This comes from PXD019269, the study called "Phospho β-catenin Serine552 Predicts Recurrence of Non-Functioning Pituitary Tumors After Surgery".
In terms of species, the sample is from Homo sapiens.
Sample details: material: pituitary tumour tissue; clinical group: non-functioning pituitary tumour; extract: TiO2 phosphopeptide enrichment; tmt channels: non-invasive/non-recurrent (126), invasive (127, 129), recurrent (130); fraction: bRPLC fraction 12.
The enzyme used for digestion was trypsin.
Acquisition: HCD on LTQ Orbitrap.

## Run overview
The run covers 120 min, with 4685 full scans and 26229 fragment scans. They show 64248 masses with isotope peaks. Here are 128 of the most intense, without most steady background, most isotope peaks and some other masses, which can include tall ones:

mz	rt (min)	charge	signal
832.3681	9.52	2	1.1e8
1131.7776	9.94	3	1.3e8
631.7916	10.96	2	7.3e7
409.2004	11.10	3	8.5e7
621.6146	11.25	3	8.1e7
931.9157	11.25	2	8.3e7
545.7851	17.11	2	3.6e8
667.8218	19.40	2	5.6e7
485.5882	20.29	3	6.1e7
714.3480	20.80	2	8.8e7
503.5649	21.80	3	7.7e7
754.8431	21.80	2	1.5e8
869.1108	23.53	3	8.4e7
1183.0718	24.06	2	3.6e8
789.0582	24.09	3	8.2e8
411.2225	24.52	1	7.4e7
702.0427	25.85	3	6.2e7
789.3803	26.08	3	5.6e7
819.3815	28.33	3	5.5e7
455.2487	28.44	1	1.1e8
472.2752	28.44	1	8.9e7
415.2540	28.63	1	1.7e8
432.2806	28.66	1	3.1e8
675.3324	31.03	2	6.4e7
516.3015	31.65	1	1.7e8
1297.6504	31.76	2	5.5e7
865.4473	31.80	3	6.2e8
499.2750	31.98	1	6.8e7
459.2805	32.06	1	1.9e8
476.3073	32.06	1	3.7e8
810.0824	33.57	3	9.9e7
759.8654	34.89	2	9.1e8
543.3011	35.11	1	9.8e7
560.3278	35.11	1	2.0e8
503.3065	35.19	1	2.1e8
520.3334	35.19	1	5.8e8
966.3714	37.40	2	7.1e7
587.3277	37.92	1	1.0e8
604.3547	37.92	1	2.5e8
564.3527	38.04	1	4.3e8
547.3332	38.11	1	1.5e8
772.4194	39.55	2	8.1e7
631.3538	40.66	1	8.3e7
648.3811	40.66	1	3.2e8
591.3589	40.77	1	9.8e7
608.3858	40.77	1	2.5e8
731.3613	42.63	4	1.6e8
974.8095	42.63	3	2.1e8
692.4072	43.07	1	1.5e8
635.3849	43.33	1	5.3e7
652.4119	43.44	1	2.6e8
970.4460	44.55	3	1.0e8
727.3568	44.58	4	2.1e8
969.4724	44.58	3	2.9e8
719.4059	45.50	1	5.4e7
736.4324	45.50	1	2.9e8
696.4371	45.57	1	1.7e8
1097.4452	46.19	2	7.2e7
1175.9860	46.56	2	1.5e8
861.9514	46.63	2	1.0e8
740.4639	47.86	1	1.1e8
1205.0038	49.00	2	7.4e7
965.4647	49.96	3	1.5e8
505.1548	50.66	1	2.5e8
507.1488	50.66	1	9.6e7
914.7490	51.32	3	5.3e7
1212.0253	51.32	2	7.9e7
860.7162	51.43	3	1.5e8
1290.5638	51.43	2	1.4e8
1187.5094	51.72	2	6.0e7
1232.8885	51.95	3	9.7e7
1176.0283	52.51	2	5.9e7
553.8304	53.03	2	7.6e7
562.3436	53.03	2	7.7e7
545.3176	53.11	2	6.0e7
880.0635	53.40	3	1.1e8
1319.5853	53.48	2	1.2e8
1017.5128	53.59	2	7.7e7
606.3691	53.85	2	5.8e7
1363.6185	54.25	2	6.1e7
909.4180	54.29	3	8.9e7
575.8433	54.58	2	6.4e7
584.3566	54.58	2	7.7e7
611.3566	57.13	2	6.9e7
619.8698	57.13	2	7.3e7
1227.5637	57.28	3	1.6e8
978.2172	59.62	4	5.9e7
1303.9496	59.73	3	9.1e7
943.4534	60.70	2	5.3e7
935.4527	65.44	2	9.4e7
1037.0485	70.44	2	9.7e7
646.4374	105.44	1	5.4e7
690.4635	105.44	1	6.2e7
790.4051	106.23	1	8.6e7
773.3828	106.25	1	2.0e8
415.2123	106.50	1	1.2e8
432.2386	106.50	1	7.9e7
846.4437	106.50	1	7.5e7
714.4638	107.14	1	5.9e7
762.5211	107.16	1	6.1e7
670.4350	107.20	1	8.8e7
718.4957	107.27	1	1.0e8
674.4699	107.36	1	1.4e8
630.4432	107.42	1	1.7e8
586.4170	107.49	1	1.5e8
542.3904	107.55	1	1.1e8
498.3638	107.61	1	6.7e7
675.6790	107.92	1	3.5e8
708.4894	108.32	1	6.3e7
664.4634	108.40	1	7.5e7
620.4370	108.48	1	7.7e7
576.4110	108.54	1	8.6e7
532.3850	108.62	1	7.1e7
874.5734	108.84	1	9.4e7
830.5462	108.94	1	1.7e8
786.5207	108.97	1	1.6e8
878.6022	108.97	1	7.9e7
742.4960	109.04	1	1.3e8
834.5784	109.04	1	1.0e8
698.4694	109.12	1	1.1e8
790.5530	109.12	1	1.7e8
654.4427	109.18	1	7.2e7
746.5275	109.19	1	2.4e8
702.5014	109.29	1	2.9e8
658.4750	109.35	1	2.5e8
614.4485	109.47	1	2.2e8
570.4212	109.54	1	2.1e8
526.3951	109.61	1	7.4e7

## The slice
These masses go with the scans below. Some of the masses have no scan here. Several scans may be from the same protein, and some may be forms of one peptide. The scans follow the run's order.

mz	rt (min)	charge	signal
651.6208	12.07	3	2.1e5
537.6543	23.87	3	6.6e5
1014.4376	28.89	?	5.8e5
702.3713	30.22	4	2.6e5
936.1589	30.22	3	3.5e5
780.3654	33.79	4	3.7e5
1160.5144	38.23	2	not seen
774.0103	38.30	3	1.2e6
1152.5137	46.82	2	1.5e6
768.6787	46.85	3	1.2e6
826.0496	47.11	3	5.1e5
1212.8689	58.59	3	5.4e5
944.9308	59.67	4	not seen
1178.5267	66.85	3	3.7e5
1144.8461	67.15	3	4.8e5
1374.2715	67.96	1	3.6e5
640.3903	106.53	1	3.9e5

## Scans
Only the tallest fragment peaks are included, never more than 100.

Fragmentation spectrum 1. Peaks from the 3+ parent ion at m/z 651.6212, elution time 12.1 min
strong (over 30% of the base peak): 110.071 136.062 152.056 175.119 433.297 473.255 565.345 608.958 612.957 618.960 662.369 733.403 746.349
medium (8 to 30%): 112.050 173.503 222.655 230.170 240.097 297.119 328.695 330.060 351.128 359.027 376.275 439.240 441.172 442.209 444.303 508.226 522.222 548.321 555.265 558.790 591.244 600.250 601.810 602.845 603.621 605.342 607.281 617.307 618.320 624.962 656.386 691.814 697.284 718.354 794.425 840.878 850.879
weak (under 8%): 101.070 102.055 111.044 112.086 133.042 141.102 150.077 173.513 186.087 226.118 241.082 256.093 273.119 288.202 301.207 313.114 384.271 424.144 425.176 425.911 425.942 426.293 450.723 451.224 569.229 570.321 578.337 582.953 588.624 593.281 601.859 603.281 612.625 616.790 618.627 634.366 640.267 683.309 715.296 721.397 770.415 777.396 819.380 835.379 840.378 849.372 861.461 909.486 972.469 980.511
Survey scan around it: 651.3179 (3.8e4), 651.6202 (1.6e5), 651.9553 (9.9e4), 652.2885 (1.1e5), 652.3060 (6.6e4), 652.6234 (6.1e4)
Candidate sequences:
#1 [TMT6plex]-AGDGSEHC[Carbamidomethyl]SS[Phospho]PDLRR | 0.90
#2 [TMT6plex]-AGDGSEHC[Carbamidomethyl]S[Phospho]SPDLRR | 0.05
The fragments leave the site open.
Ion assignments, assuming the first: 618.96 prec-H3PO4³⁺; 746.35 b6; 175.12 y1; 110.07 imm. H; 473.26 b3; 442.21 b7²⁺; 230.17 whole tag; 222.66 y3²⁺; 522.22 b8²⁺; 444.30 y3; 691.81 y12-H3PO4²⁺; 328.70 y5²⁺; 600.25 b10-H3PO4²⁺; 718.35 a6; 840.88 b14-H3PO4²⁺; 555.27 y9-H3PO4²⁺; 617.31 b5; 656.39 y5; 301.21 b1; 426.29 y3-H2O; 112.09 imm. R-NH3; 972.47 y8-H3PO4; 102.06 imm. E; 133.04 imm. C(cam)

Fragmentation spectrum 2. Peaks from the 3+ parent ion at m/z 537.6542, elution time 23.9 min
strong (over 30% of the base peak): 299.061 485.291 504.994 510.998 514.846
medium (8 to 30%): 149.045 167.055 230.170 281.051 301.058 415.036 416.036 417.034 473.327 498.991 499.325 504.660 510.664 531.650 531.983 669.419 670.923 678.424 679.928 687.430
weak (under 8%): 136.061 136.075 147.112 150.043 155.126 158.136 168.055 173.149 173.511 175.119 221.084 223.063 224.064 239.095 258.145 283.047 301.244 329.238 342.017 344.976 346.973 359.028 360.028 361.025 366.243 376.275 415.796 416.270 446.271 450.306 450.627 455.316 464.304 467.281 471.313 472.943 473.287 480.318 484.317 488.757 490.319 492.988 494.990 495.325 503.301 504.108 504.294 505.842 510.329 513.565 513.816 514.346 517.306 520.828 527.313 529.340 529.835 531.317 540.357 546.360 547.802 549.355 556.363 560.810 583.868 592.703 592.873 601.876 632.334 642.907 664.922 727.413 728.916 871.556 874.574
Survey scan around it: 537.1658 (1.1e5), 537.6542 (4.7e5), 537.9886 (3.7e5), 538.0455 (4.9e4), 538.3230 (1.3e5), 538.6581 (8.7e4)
Candidate sequences:
#1 [TMT6plex]-VSS[Phospho]PTK[TMT6plex]PK[TMT6plex] | 0.95
#2 [TMT6plex]-VSSPT[Phospho]K[TMT6plex]PK[TMT6plex] | 0.05
The fragments leave the site open.
Ion assignments, assuming the first: 504.99 prec-H3PO4³⁺; 514.85 y5²⁺; 485.29 b3-H3PO4; 230.17 whole tag; 473.33 y2; 531.98 prec-NH3³⁺; 531.65 prec-H2O³⁺; 592.87 y7-H3PO4²⁺; 329.24 b1; 376.28 y1; 415.80 y3²⁺; 301.24 a1; 416.27 b2; 549.36 y6-H3PO4²⁺; 455.32 y2-H2O; 505.84 y5-H2O²⁺; 560.81 b6-H2O²⁺; 556.36 int. PTK[TMT6plex]; 520.83 b6-H3PO4²⁺

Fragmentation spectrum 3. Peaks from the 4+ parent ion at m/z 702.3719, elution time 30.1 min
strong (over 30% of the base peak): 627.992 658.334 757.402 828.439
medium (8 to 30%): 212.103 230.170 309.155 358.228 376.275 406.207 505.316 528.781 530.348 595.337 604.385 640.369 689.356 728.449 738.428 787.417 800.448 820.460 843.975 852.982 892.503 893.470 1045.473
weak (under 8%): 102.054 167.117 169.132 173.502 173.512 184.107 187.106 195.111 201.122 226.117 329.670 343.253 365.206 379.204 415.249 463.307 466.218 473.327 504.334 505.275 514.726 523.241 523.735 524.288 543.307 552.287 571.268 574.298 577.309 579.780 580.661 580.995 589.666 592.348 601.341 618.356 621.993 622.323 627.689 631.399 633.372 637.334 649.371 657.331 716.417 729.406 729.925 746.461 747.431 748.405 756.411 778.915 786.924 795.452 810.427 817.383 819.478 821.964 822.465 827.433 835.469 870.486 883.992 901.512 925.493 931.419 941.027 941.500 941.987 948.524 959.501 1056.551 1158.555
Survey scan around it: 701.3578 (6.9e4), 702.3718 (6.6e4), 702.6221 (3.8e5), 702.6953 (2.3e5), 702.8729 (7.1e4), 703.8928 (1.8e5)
Candidate sequences:
#1 [TMT6plex]-QGQDVAPPPNPVPQRTS[Phospho]PTGPK[TMT6plex] | 0.90
#2 [TMT6plex]-QGQDVAPPPNPVPQRT[Phospho]SPTGPK[TMT6plex] | 0.10
The fragments leave the site open.
Ion assignments, assuming the first: 828.44 b6; 658.33 b4; 757.40 b5; 627.99 y15³⁺; 728.45 y5; 376.28 y1; 689.36 y10²⁺; 230.17 whole tag; 738.43 y12-H3PO4²⁺; 843.98 y14-H3PO4²⁺; 787.42 y12²⁺; 640.37 y10-H3PO4²⁺; 892.50 y15-H3PO4²⁺; 309.16 int. PPN; 212.10 int. PN; 406.21 int. PPPN; 800.45 a6; 358.23 b1; 530.35 y3; 473.33 y2; 543.31 b3; 795.45 y13-H3PO4²⁺; 729.41 a5; 941.03 y16-H3PO4²⁺; 925.49 b7; 195.11 int. PP; 167.12 int. PP-CO; 226.12 int. PQ; 505.28 int. PPNPV; 184.11 int. PN-CO; 810.43 b6-H2O; 631.40 y4; 415.25 b2

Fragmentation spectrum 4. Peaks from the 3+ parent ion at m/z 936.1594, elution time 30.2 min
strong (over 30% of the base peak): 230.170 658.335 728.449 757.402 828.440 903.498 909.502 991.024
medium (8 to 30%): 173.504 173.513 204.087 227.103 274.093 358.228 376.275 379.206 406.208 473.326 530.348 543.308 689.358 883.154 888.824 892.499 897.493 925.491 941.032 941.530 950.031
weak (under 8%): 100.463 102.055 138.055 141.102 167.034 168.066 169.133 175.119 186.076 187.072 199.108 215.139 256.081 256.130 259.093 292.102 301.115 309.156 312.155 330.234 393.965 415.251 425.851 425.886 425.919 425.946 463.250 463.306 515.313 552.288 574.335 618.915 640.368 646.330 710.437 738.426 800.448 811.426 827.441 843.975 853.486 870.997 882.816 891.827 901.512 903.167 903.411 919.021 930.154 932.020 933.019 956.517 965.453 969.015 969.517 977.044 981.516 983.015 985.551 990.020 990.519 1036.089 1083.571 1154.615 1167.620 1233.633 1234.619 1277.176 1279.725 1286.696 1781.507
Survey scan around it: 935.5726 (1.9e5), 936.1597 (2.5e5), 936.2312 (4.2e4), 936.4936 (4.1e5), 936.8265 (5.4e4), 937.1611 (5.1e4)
Same neutral mass as scan 3, at another charge and at about the same time. The peaks in common include that scan's b5, b6, b7, y1, y2, y3, y5 and y10²⁺.
Candidate sequences:
#1 [TMT6plex]-QGQDVAPPPNPVPQRTS[Phospho]PTGPK[TMT6plex] | 0.98
Ion assignments: 828.44 b6; 903.50 prec-H3PO4³⁺; 658.34 b4; 728.45 y5; 991.02 b17-H3PO4²⁺; 230.17 whole tag; 757.40 b5; 941.53 y16-H3PO4²⁺ M+1; 941.03 y16-H3PO4²⁺; 406.21 int. PPPN; 376.28 y1; 530.35 y3; 358.23 b1; 473.33 y2; 897.49 a7; 892.50 y15-H3PO4²⁺; 925.49 b7; 543.31 b3; 689.36 y10²⁺; 990.52 y16²⁺ M+1; 800.45 a6; 1233.63 b10; 930.15 prec-H2O³⁺; 330.23 a1; 309.16 int. PPN; 738.43 y12-H3PO4²⁺; 640.37 y10-H3PO4²⁺; 990.02 y16²⁺; 1279.73 y10-H3PO4; 301.12 int. GQD; 956.52 b16²⁺; 415.25 b2; 843.98 y14-H3PO4²⁺; 199.11 int. PT; 515.31 a3; 256.13 int. PTG; 710.44 y5-H2O

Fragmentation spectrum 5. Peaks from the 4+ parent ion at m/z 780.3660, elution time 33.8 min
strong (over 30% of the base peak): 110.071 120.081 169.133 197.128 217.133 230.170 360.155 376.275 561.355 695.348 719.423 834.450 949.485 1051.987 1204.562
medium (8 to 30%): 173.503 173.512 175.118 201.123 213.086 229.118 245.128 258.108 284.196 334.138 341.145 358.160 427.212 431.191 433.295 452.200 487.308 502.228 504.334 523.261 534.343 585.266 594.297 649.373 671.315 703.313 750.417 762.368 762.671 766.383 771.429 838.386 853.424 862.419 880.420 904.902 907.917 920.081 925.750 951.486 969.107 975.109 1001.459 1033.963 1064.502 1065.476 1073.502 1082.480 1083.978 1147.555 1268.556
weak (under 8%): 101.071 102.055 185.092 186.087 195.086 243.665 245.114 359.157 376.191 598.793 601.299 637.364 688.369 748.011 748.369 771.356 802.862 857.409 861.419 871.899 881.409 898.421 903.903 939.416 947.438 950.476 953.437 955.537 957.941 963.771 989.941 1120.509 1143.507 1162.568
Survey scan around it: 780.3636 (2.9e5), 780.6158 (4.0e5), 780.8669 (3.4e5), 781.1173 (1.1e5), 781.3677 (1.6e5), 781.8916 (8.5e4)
Candidate sequences:
#1 VPFDAATLHTSTAMAAQHGM[Oxidation]DDDGTGQK[TMT6plex] | 0.95
Ion assignments: 376.28 y1; 110.07 imm. H; 561.36 y3; 719.42 y5; 360.16 int. PFD; 169.13 a2; 120.08 imm. F; 230.17 whole tag; 1204.56 y10-CH4SO; 197.13 b2; 949.49 y7; 834.45 y6; 1051.99 y19-CH4SO²⁺; 703.31 y11²⁺; 504.33 y2; 502.23 int. PFDAA; 1268.56 y10; 671.32 y11-CH4SO²⁺; 487.31 y2-NH3; 1083.98 y19²⁺; 431.19 int. PFDA; 1064.50 y8; 925.75 y25³⁺; 258.11 int. DAA; 334.14 int. FDA; 838.39 y14²⁺; 957.94 y17-CH4SO²⁺; 871.90 y15-CH4SO²⁺; 939.42 y16²⁺; 359.16 int. DAAT; 857.41 b17²⁺; 802.86 y13²⁺; 903.90 y15²⁺; 989.94 y17²⁺; 601.30 b6; 1143.51 y20-H2O²⁺; 101.07 imm. Q

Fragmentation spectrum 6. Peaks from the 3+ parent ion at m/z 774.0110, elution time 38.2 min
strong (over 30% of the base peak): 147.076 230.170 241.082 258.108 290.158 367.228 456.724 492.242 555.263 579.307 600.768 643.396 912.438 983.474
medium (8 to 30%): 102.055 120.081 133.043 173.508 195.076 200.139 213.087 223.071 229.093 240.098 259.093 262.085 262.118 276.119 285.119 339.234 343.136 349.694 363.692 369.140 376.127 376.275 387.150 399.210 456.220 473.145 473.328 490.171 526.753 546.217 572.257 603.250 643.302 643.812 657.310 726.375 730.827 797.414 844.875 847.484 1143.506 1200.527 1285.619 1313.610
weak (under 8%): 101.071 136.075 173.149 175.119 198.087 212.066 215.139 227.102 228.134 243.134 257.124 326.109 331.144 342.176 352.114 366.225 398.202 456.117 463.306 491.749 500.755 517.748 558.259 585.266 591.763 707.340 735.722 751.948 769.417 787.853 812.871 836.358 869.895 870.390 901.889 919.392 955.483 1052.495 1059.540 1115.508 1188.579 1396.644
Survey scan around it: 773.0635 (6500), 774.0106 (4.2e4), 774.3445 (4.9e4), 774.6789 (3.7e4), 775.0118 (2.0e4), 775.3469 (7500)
Candidate sequences:
#1 [TMT6plex]-HPDFADAC[Carbamidomethyl]GLM[Oxidation]NNNIEEQ | 0.99
Ion assignments: 367.23 b1; 147.08 y1; 456.72 b6²⁺; 258.11 y2-H2O; 912.44 b6; 600.77 b9²⁺; 579.31 b3; 983.47 b7; 290.16 b3²⁺; 230.17 whole tag; 492.24 b7²⁺; 363.69 b4²⁺; 1200.53 b9; 1313.61 b10; 399.21 b5²⁺; 797.41 b5; 1143.51 b8; 726.38 b4; 229.09 int. NN; 339.23 a1; 657.31 b10²⁺; 546.22 int. PDFAD; 730.83 b11²⁺; 387.15 y3-H2O; 213.09 int. PD; 120.08 imm. F; 262.09 int. M[Oxidation]N; 343.14 int. NNN; 572.26 b8²⁺; 102.06 imm. E; 276.12 y2; 259.09 y2-NH3; 456.22 int. NNNI; 1285.62 a10; 490.17 int. M[Oxidation]NNN; 133.04 imm. C(cam); 200.14 int. NI-CO; 844.88 b13²⁺; 376.13 int. M[Oxidation]NN; 901.89 b14²⁺; 1115.51 a8; 243.13 int. IE; 787.85 b12²⁺; 769.42 a5; 331.14 int. C[Carbamidomethyl]GL; 342.18 int. NNI; 101.07 imm. Q; 955.48 a7; 836.36 b13-NH3²⁺; 591.76 b9-H2O²⁺; 228.13 int. NI; 215.14 int. IE-CO; 1396.64 b11-CH4SO

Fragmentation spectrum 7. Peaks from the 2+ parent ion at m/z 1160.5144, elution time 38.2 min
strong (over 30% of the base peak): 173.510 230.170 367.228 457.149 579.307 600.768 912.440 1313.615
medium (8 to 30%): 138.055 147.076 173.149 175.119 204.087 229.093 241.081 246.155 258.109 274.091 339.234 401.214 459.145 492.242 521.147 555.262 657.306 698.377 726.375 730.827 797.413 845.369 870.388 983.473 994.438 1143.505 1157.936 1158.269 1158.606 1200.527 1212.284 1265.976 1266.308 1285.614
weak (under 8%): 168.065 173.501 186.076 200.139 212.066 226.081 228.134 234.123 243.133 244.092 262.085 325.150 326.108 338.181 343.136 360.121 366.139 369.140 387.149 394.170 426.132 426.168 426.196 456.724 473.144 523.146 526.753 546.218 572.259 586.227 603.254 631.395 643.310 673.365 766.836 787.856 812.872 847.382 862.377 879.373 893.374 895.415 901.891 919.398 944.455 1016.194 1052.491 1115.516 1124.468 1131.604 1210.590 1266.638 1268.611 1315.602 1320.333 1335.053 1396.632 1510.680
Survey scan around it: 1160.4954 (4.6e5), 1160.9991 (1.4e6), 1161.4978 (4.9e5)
Same neutral mass as scan 6, in a different charge state and at about the same time. The peaks in common include scan 6's b9, b9²⁺, b10, b10²⁺, b11²⁺, b12²⁺, b14²⁺ and y1.
Candidate sequences:
#1 [TMT6plex]-HPDFADAC[Carbamidomethyl]GLM[Oxidation]NNNIEEQ | 0.99
Ion assignments: 367.23 b1; 912.44 b6; 230.17 whole tag; 1313.62 b10; 579.31 b3; 600.77 b9²⁺; 1285.61 a10; 983.47 b7; 1143.51 b8; 797.41 b5; 339.23 a1; 1200.53 b9; 147.08 y1; 258.11 y2-H2O; 657.31 b10²⁺; 726.38 b4; 730.83 b11²⁺; 698.38 a4; 387.15 y3-H2O; 1115.52 a8; 546.22 int. PDFAD; 893.37 b14-NH3²⁺; 787.86 b12²⁺; 343.14 int. NNN; 901.89 b14²⁺

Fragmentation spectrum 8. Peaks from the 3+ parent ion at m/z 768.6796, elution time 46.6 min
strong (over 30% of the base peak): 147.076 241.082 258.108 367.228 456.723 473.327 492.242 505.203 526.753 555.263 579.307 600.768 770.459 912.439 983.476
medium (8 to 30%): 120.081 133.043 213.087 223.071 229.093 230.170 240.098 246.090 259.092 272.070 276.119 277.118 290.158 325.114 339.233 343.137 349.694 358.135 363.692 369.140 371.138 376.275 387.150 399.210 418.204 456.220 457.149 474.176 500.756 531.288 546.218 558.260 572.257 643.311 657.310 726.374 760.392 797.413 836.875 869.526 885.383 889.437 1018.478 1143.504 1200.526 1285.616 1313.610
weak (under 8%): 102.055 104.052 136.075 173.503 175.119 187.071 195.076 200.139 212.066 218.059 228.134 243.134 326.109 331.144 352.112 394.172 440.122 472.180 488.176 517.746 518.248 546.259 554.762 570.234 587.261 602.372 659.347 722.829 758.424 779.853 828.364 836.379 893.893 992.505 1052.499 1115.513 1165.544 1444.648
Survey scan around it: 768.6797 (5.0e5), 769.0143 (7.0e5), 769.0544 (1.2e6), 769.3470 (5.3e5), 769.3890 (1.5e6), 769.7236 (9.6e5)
Compared with scan 6, this peptide measures about 15.99 Da lighter. Recurring here: that scan's b8, b8²⁺, b9, b9²⁺, b10, b10²⁺, y1 and y2. Shifted by that mass, divided by the ion's charge: scan 6's b11²⁺ to 722.83, b12²⁺ to 779.85, b13²⁺ to 836.88, b14²⁺ to 893.89.
Candidate sequences:
#1 [TMT6plex]-HPDFADAC[Carbamidomethyl]GLMNNNIEEQ | 0.99
Ion assignments: 456.72 b6²⁺; 600.77 b9²⁺; 367.23 b1; 147.08 y1; 258.11 y2-H2O; 912.44 b6; 492.24 b7²⁺; 983.48 b7; 579.31 b3; 363.69 b4²⁺; 290.16 b3²⁺; 1200.53 b9; 1313.61 b10; 229.09 int. NN; 657.31 b10²⁺; 399.21 b5²⁺; 230.17 whole tag; 572.26 b8²⁺; 797.41 b5; 213.09 int. PD; 120.08 imm. F; 1143.50 b8; 726.37 b4; 387.15 y3-H2O; 343.14 int. NNN; 456.22 int. NNNI; 133.04 imm. C(cam); 339.23 a1; 276.12 y2; 885.38 b14-NH3²⁺; 1285.62 a10; 836.88 b13²⁺; 546.22 int. PDFAD; 259.09 y2-NH3; 474.18 int. MNNN; 246.09 int. MN; 218.06 int. C[Carbamidomethyl]G; 331.14 int. C[Carbamidomethyl]GL; 779.85 b12²⁺; 200.14 int. NI-CO; 893.89 b14²⁺; 243.13 int. IE; 228.13 int. NI; 518.25 y4; 102.06 imm. E; 828.36 b13-NH3²⁺; 104.05 imm. M; 722.83 b11²⁺; 1444.65 b11; 187.07 int. AD; 1115.51 a8

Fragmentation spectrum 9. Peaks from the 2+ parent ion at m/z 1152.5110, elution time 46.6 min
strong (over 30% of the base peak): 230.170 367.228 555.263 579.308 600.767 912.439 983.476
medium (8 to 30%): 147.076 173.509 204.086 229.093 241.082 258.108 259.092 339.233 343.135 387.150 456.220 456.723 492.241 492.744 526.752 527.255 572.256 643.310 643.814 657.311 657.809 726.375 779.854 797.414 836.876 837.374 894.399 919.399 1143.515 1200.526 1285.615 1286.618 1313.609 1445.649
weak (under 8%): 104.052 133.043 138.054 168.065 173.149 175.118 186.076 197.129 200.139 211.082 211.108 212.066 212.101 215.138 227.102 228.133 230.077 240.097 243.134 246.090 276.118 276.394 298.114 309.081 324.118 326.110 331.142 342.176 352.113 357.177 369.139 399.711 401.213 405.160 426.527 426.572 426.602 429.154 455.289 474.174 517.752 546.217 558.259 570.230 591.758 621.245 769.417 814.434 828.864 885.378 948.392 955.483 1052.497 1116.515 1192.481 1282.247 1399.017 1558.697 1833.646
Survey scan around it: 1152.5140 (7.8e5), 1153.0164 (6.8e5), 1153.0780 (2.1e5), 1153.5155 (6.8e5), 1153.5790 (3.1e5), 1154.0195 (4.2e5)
Same neutral mass as scan 8, in a different charge state and at about the same time. Recurring here: scan 8's b9, b9²⁺, b10, b10²⁺, b12²⁺, b13²⁺, y1 and y2.
Candidate sequences:
#1 [TMT6plex]-HPDFADAC[Carbamidomethyl]GLMNNNIEEQ | 0.99
Ion assignments: 367.23 b1; 600.77 b9²⁺; 912.44 b6; 579.31 b3; 230.17 whole tag; 983.48 b7; 147.08 y1; 1313.61 b10; 229.09 int. NN; 1200.53 b9; 258.11 y2-H2O; 657.81 b10²⁺ M+1; 1143.52 b8; 339.23 a1; 726.38 b4; 797.41 b5; 343.14 int. NNN; 657.31 b10²⁺; 1286.62 a10 M+1; 1285.62 a10; 837.37 b13²⁺ M+1; 779.85 b12²⁺; 387.15 y3-H2O; 836.88 b13²⁺; 259.09 y2-NH3; 456.22 int. NNNI; 474.17 int. MNNN; 228.13 int. NI; 246.09 int. MN; 200.14 int. NI-CO; 104.05 imm. M; 342.18 int. NNI; 276.12 y2; 955.48 a7; 885.38 b14-NH3²⁺; 357.18 int. NIE; 769.42 a5; 405.16 y3; 331.14 int. C[Carbamidomethyl]GL; 243.13 int. IE; 1558.70 b12; 546.22 int. PDFAD; 591.76 b9-H2O²⁺; 133.04 imm. C(cam); 215.14 int. IE-CO

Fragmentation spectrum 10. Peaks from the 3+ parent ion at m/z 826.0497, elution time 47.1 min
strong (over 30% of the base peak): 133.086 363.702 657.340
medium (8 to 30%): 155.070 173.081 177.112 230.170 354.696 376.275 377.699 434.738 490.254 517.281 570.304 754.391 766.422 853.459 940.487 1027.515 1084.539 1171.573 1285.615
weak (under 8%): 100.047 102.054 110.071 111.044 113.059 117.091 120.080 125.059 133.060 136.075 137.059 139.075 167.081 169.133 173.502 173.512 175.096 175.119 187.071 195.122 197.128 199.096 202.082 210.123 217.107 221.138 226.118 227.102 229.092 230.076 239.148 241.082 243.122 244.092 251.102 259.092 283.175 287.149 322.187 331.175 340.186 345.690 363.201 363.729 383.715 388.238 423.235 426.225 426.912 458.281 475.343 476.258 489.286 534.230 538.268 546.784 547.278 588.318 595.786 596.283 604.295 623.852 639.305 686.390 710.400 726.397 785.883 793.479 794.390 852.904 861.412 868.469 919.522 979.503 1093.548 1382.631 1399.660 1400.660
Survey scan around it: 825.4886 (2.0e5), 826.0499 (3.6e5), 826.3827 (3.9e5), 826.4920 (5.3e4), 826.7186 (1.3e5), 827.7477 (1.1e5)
Candidate sequences:
#1 [TMT6plex]-GTEAS[Phospho]PPQNNSGSSSPVFTFR | 0.99
Ion assignments: 657.34 b5-H3PO4; 1084.54 y10; 766.42 y6; 754.39 b6-H3PO4; 517.28 b3; 1171.57 y11; 940.49 y8; 570.30 y4; 1027.52 y9; 853.46 y7; 1285.62 y12; 230.17 whole tag; 175.12 y1; 979.50 b8-H3PO4; 861.41 y16²⁺; 120.08 imm. F; 102.05 imm. E; 1400.66 y13 M+1; 423.24 y3; 588.32 b4; 1382.63 y13-NH3; 1093.55 b9-H3PO4; 1399.66 y13; 388.24 b2; 383.72 y6²⁺; 322.19 y2; 489.29 a3; 852.90 y16-NH3²⁺

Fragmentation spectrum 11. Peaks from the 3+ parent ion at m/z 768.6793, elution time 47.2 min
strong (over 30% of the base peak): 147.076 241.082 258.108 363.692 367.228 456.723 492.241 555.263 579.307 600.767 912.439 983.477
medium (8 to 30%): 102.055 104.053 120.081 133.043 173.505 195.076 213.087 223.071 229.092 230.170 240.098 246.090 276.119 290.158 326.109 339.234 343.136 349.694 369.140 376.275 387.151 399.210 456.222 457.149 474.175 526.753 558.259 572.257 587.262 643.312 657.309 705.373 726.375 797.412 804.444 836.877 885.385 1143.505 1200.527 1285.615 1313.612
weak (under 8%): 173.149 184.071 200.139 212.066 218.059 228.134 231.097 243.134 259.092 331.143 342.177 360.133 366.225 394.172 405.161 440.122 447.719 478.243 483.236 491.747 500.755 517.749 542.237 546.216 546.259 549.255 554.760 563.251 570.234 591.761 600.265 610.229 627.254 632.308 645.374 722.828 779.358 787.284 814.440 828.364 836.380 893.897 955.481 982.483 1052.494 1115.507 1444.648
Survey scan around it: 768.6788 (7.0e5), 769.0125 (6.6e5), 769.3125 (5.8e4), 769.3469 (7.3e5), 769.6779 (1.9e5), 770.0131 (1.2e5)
The same precursor as scan 8. Shared peaks include that scan's b10, b10²⁺, b11, b11²⁺, b13²⁺, b14²⁺, y1 and y2.
Candidate sequences:
#1 [TMT6plex]-HPDFADAC[Carbamidomethyl]GLMNNNIEEQ | 0.99
Ion assignments: 456.72 b6²⁺; 367.23 b1; 600.77 b9²⁺; 147.08 y1; 258.11 y2-H2O; 912.44 b6; 983.48 b7; 492.24 b7²⁺; 579.31 b3; 363.69 b4²⁺; 290.16 b3²⁺; 1200.53 b9; 1313.61 b10; 657.31 b10²⁺; 399.21 b5²⁺; 229.09 int. NN; 797.41 b5; 572.26 b8²⁺; 230.17 whole tag; 1143.51 b8; 726.38 b4; 343.14 int. NNN; 456.22 int. NNNI; 213.09 int. PD; 276.12 y2; 339.23 a1; 836.88 b13²⁺; 133.04 imm. C(cam); 387.15 y3-H2O; 885.39 b14-NH3²⁺; 474.18 int. MNNN; 1285.62 a10; 246.09 int. MN; 102.06 imm. E; 104.05 imm. M; 120.08 imm. F; 893.90 b14²⁺; 259.09 y2-NH3; 331.14 int. C[Carbamidomethyl]GL; 1444.65 b11; 243.13 int. IE; 200.14 int. NI-CO; 546.22 int. PDFAD; 591.76 b9-H2O²⁺; 342.18 int. NNI; 828.36 b13-NH3²⁺; 360.13 int. MNN; 218.06 int. C[Carbamidomethyl]G; 447.72 b6-H2O²⁺; 405.16 y3; 563.25 b8-H2O²⁺; 228.13 int. NI; 483.24 b7-H2O²⁺; 722.83 b11²⁺; 1115.51 a8; 955.48 a7

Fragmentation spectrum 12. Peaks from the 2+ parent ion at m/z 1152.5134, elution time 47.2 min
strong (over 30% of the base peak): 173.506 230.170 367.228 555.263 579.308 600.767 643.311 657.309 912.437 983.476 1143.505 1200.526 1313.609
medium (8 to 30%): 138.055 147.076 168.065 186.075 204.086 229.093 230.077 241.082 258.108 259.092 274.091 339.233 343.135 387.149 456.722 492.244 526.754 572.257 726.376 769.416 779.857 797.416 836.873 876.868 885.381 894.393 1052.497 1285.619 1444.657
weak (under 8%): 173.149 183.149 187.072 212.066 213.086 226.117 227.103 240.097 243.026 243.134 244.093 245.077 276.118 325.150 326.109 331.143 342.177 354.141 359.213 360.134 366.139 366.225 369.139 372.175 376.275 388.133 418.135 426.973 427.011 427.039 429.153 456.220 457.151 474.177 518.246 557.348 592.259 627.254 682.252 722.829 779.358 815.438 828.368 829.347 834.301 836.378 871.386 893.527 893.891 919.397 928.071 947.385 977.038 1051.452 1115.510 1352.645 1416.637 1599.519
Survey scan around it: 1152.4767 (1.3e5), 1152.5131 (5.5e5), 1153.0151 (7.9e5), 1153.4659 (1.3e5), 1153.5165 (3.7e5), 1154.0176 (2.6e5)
The same neutral mass as scan 11, at another charge and at about the same time. Recurring here: scan 11's b10, b10²⁺, b11, b11²⁺, b13²⁺, b14²⁺, y1 and y2.
Candidate sequences:
#1 [TMT6plex]-HPDFADAC[Carbamidomethyl]GLMNNNIEEQ | 0.99
Ion assignments: 367.23 b1; 600.77 b9²⁺; 912.44 b6; 1313.61 b10; 579.31 b3; 1200.53 b9; 657.31 b10²⁺; 230.17 whole tag; 983.48 b7; 1143.51 b8; 147.08 y1; 1285.62 a10; 1444.66 b11; 258.11 y2-H2O; 229.09 int. NN; 339.23 a1; 797.42 b5; 343.14 int. NNN; 726.38 b4; 836.87 b13²⁺; 885.38 b14-NH3²⁺; 779.86 b12²⁺; 387.15 y3-H2O; 259.09 y2-NH3; 769.42 a5; 1115.51 a8; 342.18 int. NNI; 243.13 int. IE; 456.22 int. NNNI; 474.18 int. MNNN; 331.14 int. C[Carbamidomethyl]GL; 388.13 y3-NH3; 360.13 int. MNN; 372.18 int. IEE; 893.89 b14²⁺; 213.09 int. PD; 722.83 b11²⁺; 518.25 y4; 418.14 int. ADAC[Carbamidomethyl]; 187.07 int. AD; 276.12 y2

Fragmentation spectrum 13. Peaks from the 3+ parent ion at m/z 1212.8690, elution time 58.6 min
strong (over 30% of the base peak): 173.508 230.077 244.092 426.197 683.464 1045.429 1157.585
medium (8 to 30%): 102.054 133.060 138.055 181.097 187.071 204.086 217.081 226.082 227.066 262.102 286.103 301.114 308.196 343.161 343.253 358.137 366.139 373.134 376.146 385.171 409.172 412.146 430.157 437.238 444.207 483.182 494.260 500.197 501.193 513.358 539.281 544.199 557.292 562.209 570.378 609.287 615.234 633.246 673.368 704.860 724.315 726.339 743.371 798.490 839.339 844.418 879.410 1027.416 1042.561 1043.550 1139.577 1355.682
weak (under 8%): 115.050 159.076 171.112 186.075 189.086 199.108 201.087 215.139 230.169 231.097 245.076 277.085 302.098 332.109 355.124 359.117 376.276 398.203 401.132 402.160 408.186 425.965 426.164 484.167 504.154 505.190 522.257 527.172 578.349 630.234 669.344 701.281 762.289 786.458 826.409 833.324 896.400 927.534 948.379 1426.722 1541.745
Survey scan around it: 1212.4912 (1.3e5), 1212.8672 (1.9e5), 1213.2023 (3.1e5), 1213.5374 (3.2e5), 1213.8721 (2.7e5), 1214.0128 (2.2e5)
Candidate sequences:
#1 [TMT6plex]-LGLGIDEDDPTADDTSAAVTEEM[Oxidation]PPLEGDDDTS | 0.90
Ion assignments: 1157.59 b9; 1045.43 y10; 683.46 b5; 437.24 int. PPLE; 1042.56 b8; 798.49 b6; 1027.42 y10-H2O; 385.17 int. DPTA; 609.29 int. PPLEGD; 513.36 b3; 1355.68 b11; 500.20 int. PTADD; 570.38 b4; 494.26 int. PPLEG; 343.25 b1; 308.20 int. PPL; 1139.58 b9-H2O; 102.05 imm. E; 302.10 int. ADD; 230.17 whole tag; 927.53 b7; 1426.72 b12; 189.09 y2-H2O; 948.38 y9; 1541.75 b13; 332.11 int. DDT

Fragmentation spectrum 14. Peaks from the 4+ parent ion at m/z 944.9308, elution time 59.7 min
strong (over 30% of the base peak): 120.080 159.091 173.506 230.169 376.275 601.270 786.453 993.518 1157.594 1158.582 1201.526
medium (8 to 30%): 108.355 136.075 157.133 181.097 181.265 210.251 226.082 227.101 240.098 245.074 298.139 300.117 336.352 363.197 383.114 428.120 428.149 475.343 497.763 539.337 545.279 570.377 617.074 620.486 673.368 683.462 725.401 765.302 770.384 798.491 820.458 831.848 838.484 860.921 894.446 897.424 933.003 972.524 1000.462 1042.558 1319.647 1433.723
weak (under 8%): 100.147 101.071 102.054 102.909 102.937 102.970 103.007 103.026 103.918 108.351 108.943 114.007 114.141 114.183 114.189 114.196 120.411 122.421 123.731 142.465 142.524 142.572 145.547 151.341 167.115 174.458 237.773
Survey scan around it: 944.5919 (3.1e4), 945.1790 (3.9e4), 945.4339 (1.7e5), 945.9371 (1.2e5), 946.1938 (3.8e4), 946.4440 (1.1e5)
Relative to scan 13, the neutral mass is about 140.11 Da heavier. Shared peaks include scan 13's b4, b5, b6, b8 and b9.
Candidate sequences:
#1 [TMT6plex]-LGLGIDEDDPTADDTSAAVTEEMPPLEGDDDTSR | 0.60
#2 something unlisted | 0.40
Ion assignments: 601.27 y11²⁺; 1157.59 b9; 1201.53 y11; 230.17 whole tag; 798.49 b6; 570.38 b4; 1042.56 b8; 363.20 y3; 765.30 y7; 683.46 b5; 102.05 imm. E

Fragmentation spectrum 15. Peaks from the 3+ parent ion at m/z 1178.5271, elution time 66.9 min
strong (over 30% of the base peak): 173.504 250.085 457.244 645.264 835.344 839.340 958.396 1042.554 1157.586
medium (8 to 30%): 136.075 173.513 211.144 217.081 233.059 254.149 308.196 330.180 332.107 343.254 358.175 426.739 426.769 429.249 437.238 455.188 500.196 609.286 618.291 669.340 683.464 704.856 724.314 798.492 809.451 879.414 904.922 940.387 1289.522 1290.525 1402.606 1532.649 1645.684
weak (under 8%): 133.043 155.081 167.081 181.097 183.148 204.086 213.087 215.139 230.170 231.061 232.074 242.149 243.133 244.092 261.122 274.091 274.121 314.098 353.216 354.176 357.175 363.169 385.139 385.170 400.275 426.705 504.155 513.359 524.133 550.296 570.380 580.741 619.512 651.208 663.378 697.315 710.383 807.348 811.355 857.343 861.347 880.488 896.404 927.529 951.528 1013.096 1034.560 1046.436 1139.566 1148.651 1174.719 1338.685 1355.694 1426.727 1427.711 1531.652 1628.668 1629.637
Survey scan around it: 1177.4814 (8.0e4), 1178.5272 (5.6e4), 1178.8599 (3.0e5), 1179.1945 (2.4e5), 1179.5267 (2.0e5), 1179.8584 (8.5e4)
Relative to scan 13, this peptide measures about 103.03 Da lighter. The peaks in common include scan 13's b4, b5, b6, b7, b8, b9, b11 and b12.
Candidate sequences:
#1 [TMT6plex]-LGLGIDEDDPTADDTSAAVTEEMPPLEGDDDT | 0.90
Ion assignments: 1157.59 b9; 958.40 y9; 1042.55 b8; 437.24 int. PPLE; 683.46 b5; 798.49 b6; 609.29 int. PPLEGD; 308.20 int. PPL; 940.39 y9-H2O; 500.20 int. PTADD; 332.11 y3-H2O; 217.08 y2-H2O; 343.25 b1; 570.38 b4; 385.17 int. DPTA; 927.53 b7; 1355.69 b11; 400.28 b2; 861.35 y8; 230.17 whole tag; 651.21 y6; 1139.57 b9-H2O; 1426.73 b12; 513.36 b3; 242.15 int. AAV; 504.16 y5-H2O

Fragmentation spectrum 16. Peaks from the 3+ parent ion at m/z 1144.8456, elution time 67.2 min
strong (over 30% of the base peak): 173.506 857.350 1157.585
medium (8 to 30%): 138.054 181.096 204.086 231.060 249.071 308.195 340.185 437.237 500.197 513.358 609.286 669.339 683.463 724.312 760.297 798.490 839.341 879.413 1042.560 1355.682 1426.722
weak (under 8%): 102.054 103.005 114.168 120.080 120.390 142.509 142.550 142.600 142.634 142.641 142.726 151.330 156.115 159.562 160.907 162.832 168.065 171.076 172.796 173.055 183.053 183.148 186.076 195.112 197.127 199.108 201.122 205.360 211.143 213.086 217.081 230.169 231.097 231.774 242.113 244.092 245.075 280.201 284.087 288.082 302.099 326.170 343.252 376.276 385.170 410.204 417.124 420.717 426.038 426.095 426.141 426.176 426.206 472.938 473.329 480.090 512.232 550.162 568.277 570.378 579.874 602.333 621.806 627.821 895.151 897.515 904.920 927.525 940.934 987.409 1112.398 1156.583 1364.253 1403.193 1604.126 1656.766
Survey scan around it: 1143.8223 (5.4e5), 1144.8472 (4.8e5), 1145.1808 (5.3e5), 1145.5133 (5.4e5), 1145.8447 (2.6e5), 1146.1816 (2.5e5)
Relative to scan 15, the neutral mass is about 101.04 Da lighter. Shared peaks include that scan's b4, b5, b6, b7, b8, b9, b11 and b12. Moved by the same mass: scan 15's y6 to 550.16 (y5 here), y8 to 760.30 (y7 here), y9 to 857.35 (y8 here).
Candidate sequences:
#1 [TMT6plex]-LGLGIDEDDPTADDTSAAVTEEMPPLEGDDD | 0.99
Ion assignments: 857.35 y8; 1157.59 b9; 1042.56 b8; 683.46 b5; 798.49 b6; 437.24 int. PPLE; 308.20 int. PPL; 500.20 int. PTADD; 513.36 b3; 1426.72 b12; 340.19 int. PLE; 760.30 y7; 181.10 int. PT-H2O; 249.07 y2; 839.34 y8-H2O; 609.29 int. PPLEGD; 1355.68 b11; 231.06 y2-H2O; 385.17 int. DPTA; 230.17 whole tag; 343.25 b1; 231.10 int. TE; 550.16 y5; 927.53 b7; 213.09 int. DP; 183.15 int. PL-CO; 570.38 b4; 217.08 int. DT; 288.08 int. GDD; 512.23 int. PLEGD; 245.08 int. DE; 417.12 int. EGDD; 195.11 int. PP; 302.10 int. ADD; 1656.77 b14; 173.06 int. GD; 199.11 int. PT; 211.14 int. PL; 201.12 int. VT; 102.05 imm. E

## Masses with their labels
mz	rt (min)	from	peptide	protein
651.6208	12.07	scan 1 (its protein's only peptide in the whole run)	[TMT6plex]-AGDGSEHC[Carbamidomethyl]SS[Phospho]PDLRR (site uncertain)	JAKMIP2 (rests on one peptide)
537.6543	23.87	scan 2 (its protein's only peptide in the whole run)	[TMT6plex]-VSS[Phospho]PTK[TMT6plex]PK[TMT6plex] (site uncertain)	GTF3C2 (rests on one peptide)
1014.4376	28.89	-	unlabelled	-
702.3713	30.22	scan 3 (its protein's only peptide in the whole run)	[TMT6plex]-QGQDVAPPPNPVPQRTS[Phospho]PTGPK[TMT6plex] (site uncertain)	MAPRE3 (rests on one peptide)
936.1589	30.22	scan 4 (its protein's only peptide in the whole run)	[TMT6plex]-QGQDVAPPPNPVPQRTS[Phospho]PTGPK[TMT6plex]	MAPRE3 (rests on one peptide)
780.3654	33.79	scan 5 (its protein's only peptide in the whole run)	VPFDAATLHTSTAMAAQHGM[Oxidation]DDDGTGQK[TMT6plex]	GSN (rests on one peptide)
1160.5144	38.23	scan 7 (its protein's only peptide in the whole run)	[TMT6plex]-HPDFADAC[Carbamidomethyl]GLM[Oxidation]NNNIEEQ	DNM1L (rests on one peptide)
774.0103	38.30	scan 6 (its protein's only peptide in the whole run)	[TMT6plex]-HPDFADAC[Carbamidomethyl]GLM[Oxidation]NNNIEEQ	DNM1L (rests on one peptide)
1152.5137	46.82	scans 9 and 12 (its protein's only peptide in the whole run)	[TMT6plex]-HPDFADAC[Carbamidomethyl]GLMNNNIEEQ	DNM1L (rests on one peptide)
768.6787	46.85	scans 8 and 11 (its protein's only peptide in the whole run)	[TMT6plex]-HPDFADAC[Carbamidomethyl]GLMNNNIEEQ	DNM1L (rests on one peptide)
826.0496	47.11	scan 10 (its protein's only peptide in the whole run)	[TMT6plex]-GTEAS[Phospho]PPQNNSGSSSPVFTFR	CAMSAP3 (rests on one peptide)
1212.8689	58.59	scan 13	[TMT6plex]-LGLGIDEDDPTADDTSAAVTEEM[Oxidation]PPLEGDDDTS	HSP90AA1
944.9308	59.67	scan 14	[TMT6plex]-LGLGIDEDDPTADDTSAAVTEEMPPLEGDDDTSR (uncertain)	HSP90AA1, if the peptide is right
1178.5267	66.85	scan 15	[TMT6plex]-LGLGIDEDDPTADDTSAAVTEEMPPLEGDDDT	HSP90AA1
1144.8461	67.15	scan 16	[TMT6plex]-LGLGIDEDDPTADDTSAAVTEEMPPLEGDDD	HSP90AA1
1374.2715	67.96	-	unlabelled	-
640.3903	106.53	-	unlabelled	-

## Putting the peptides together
- Scans 13, 15 and 16: 3 peptides of Heat shock protein HSP 90-alpha (HSP90AA1, P07900). These scans cover residues 694-726 of its 732 residues. Scan 14 may belong here too.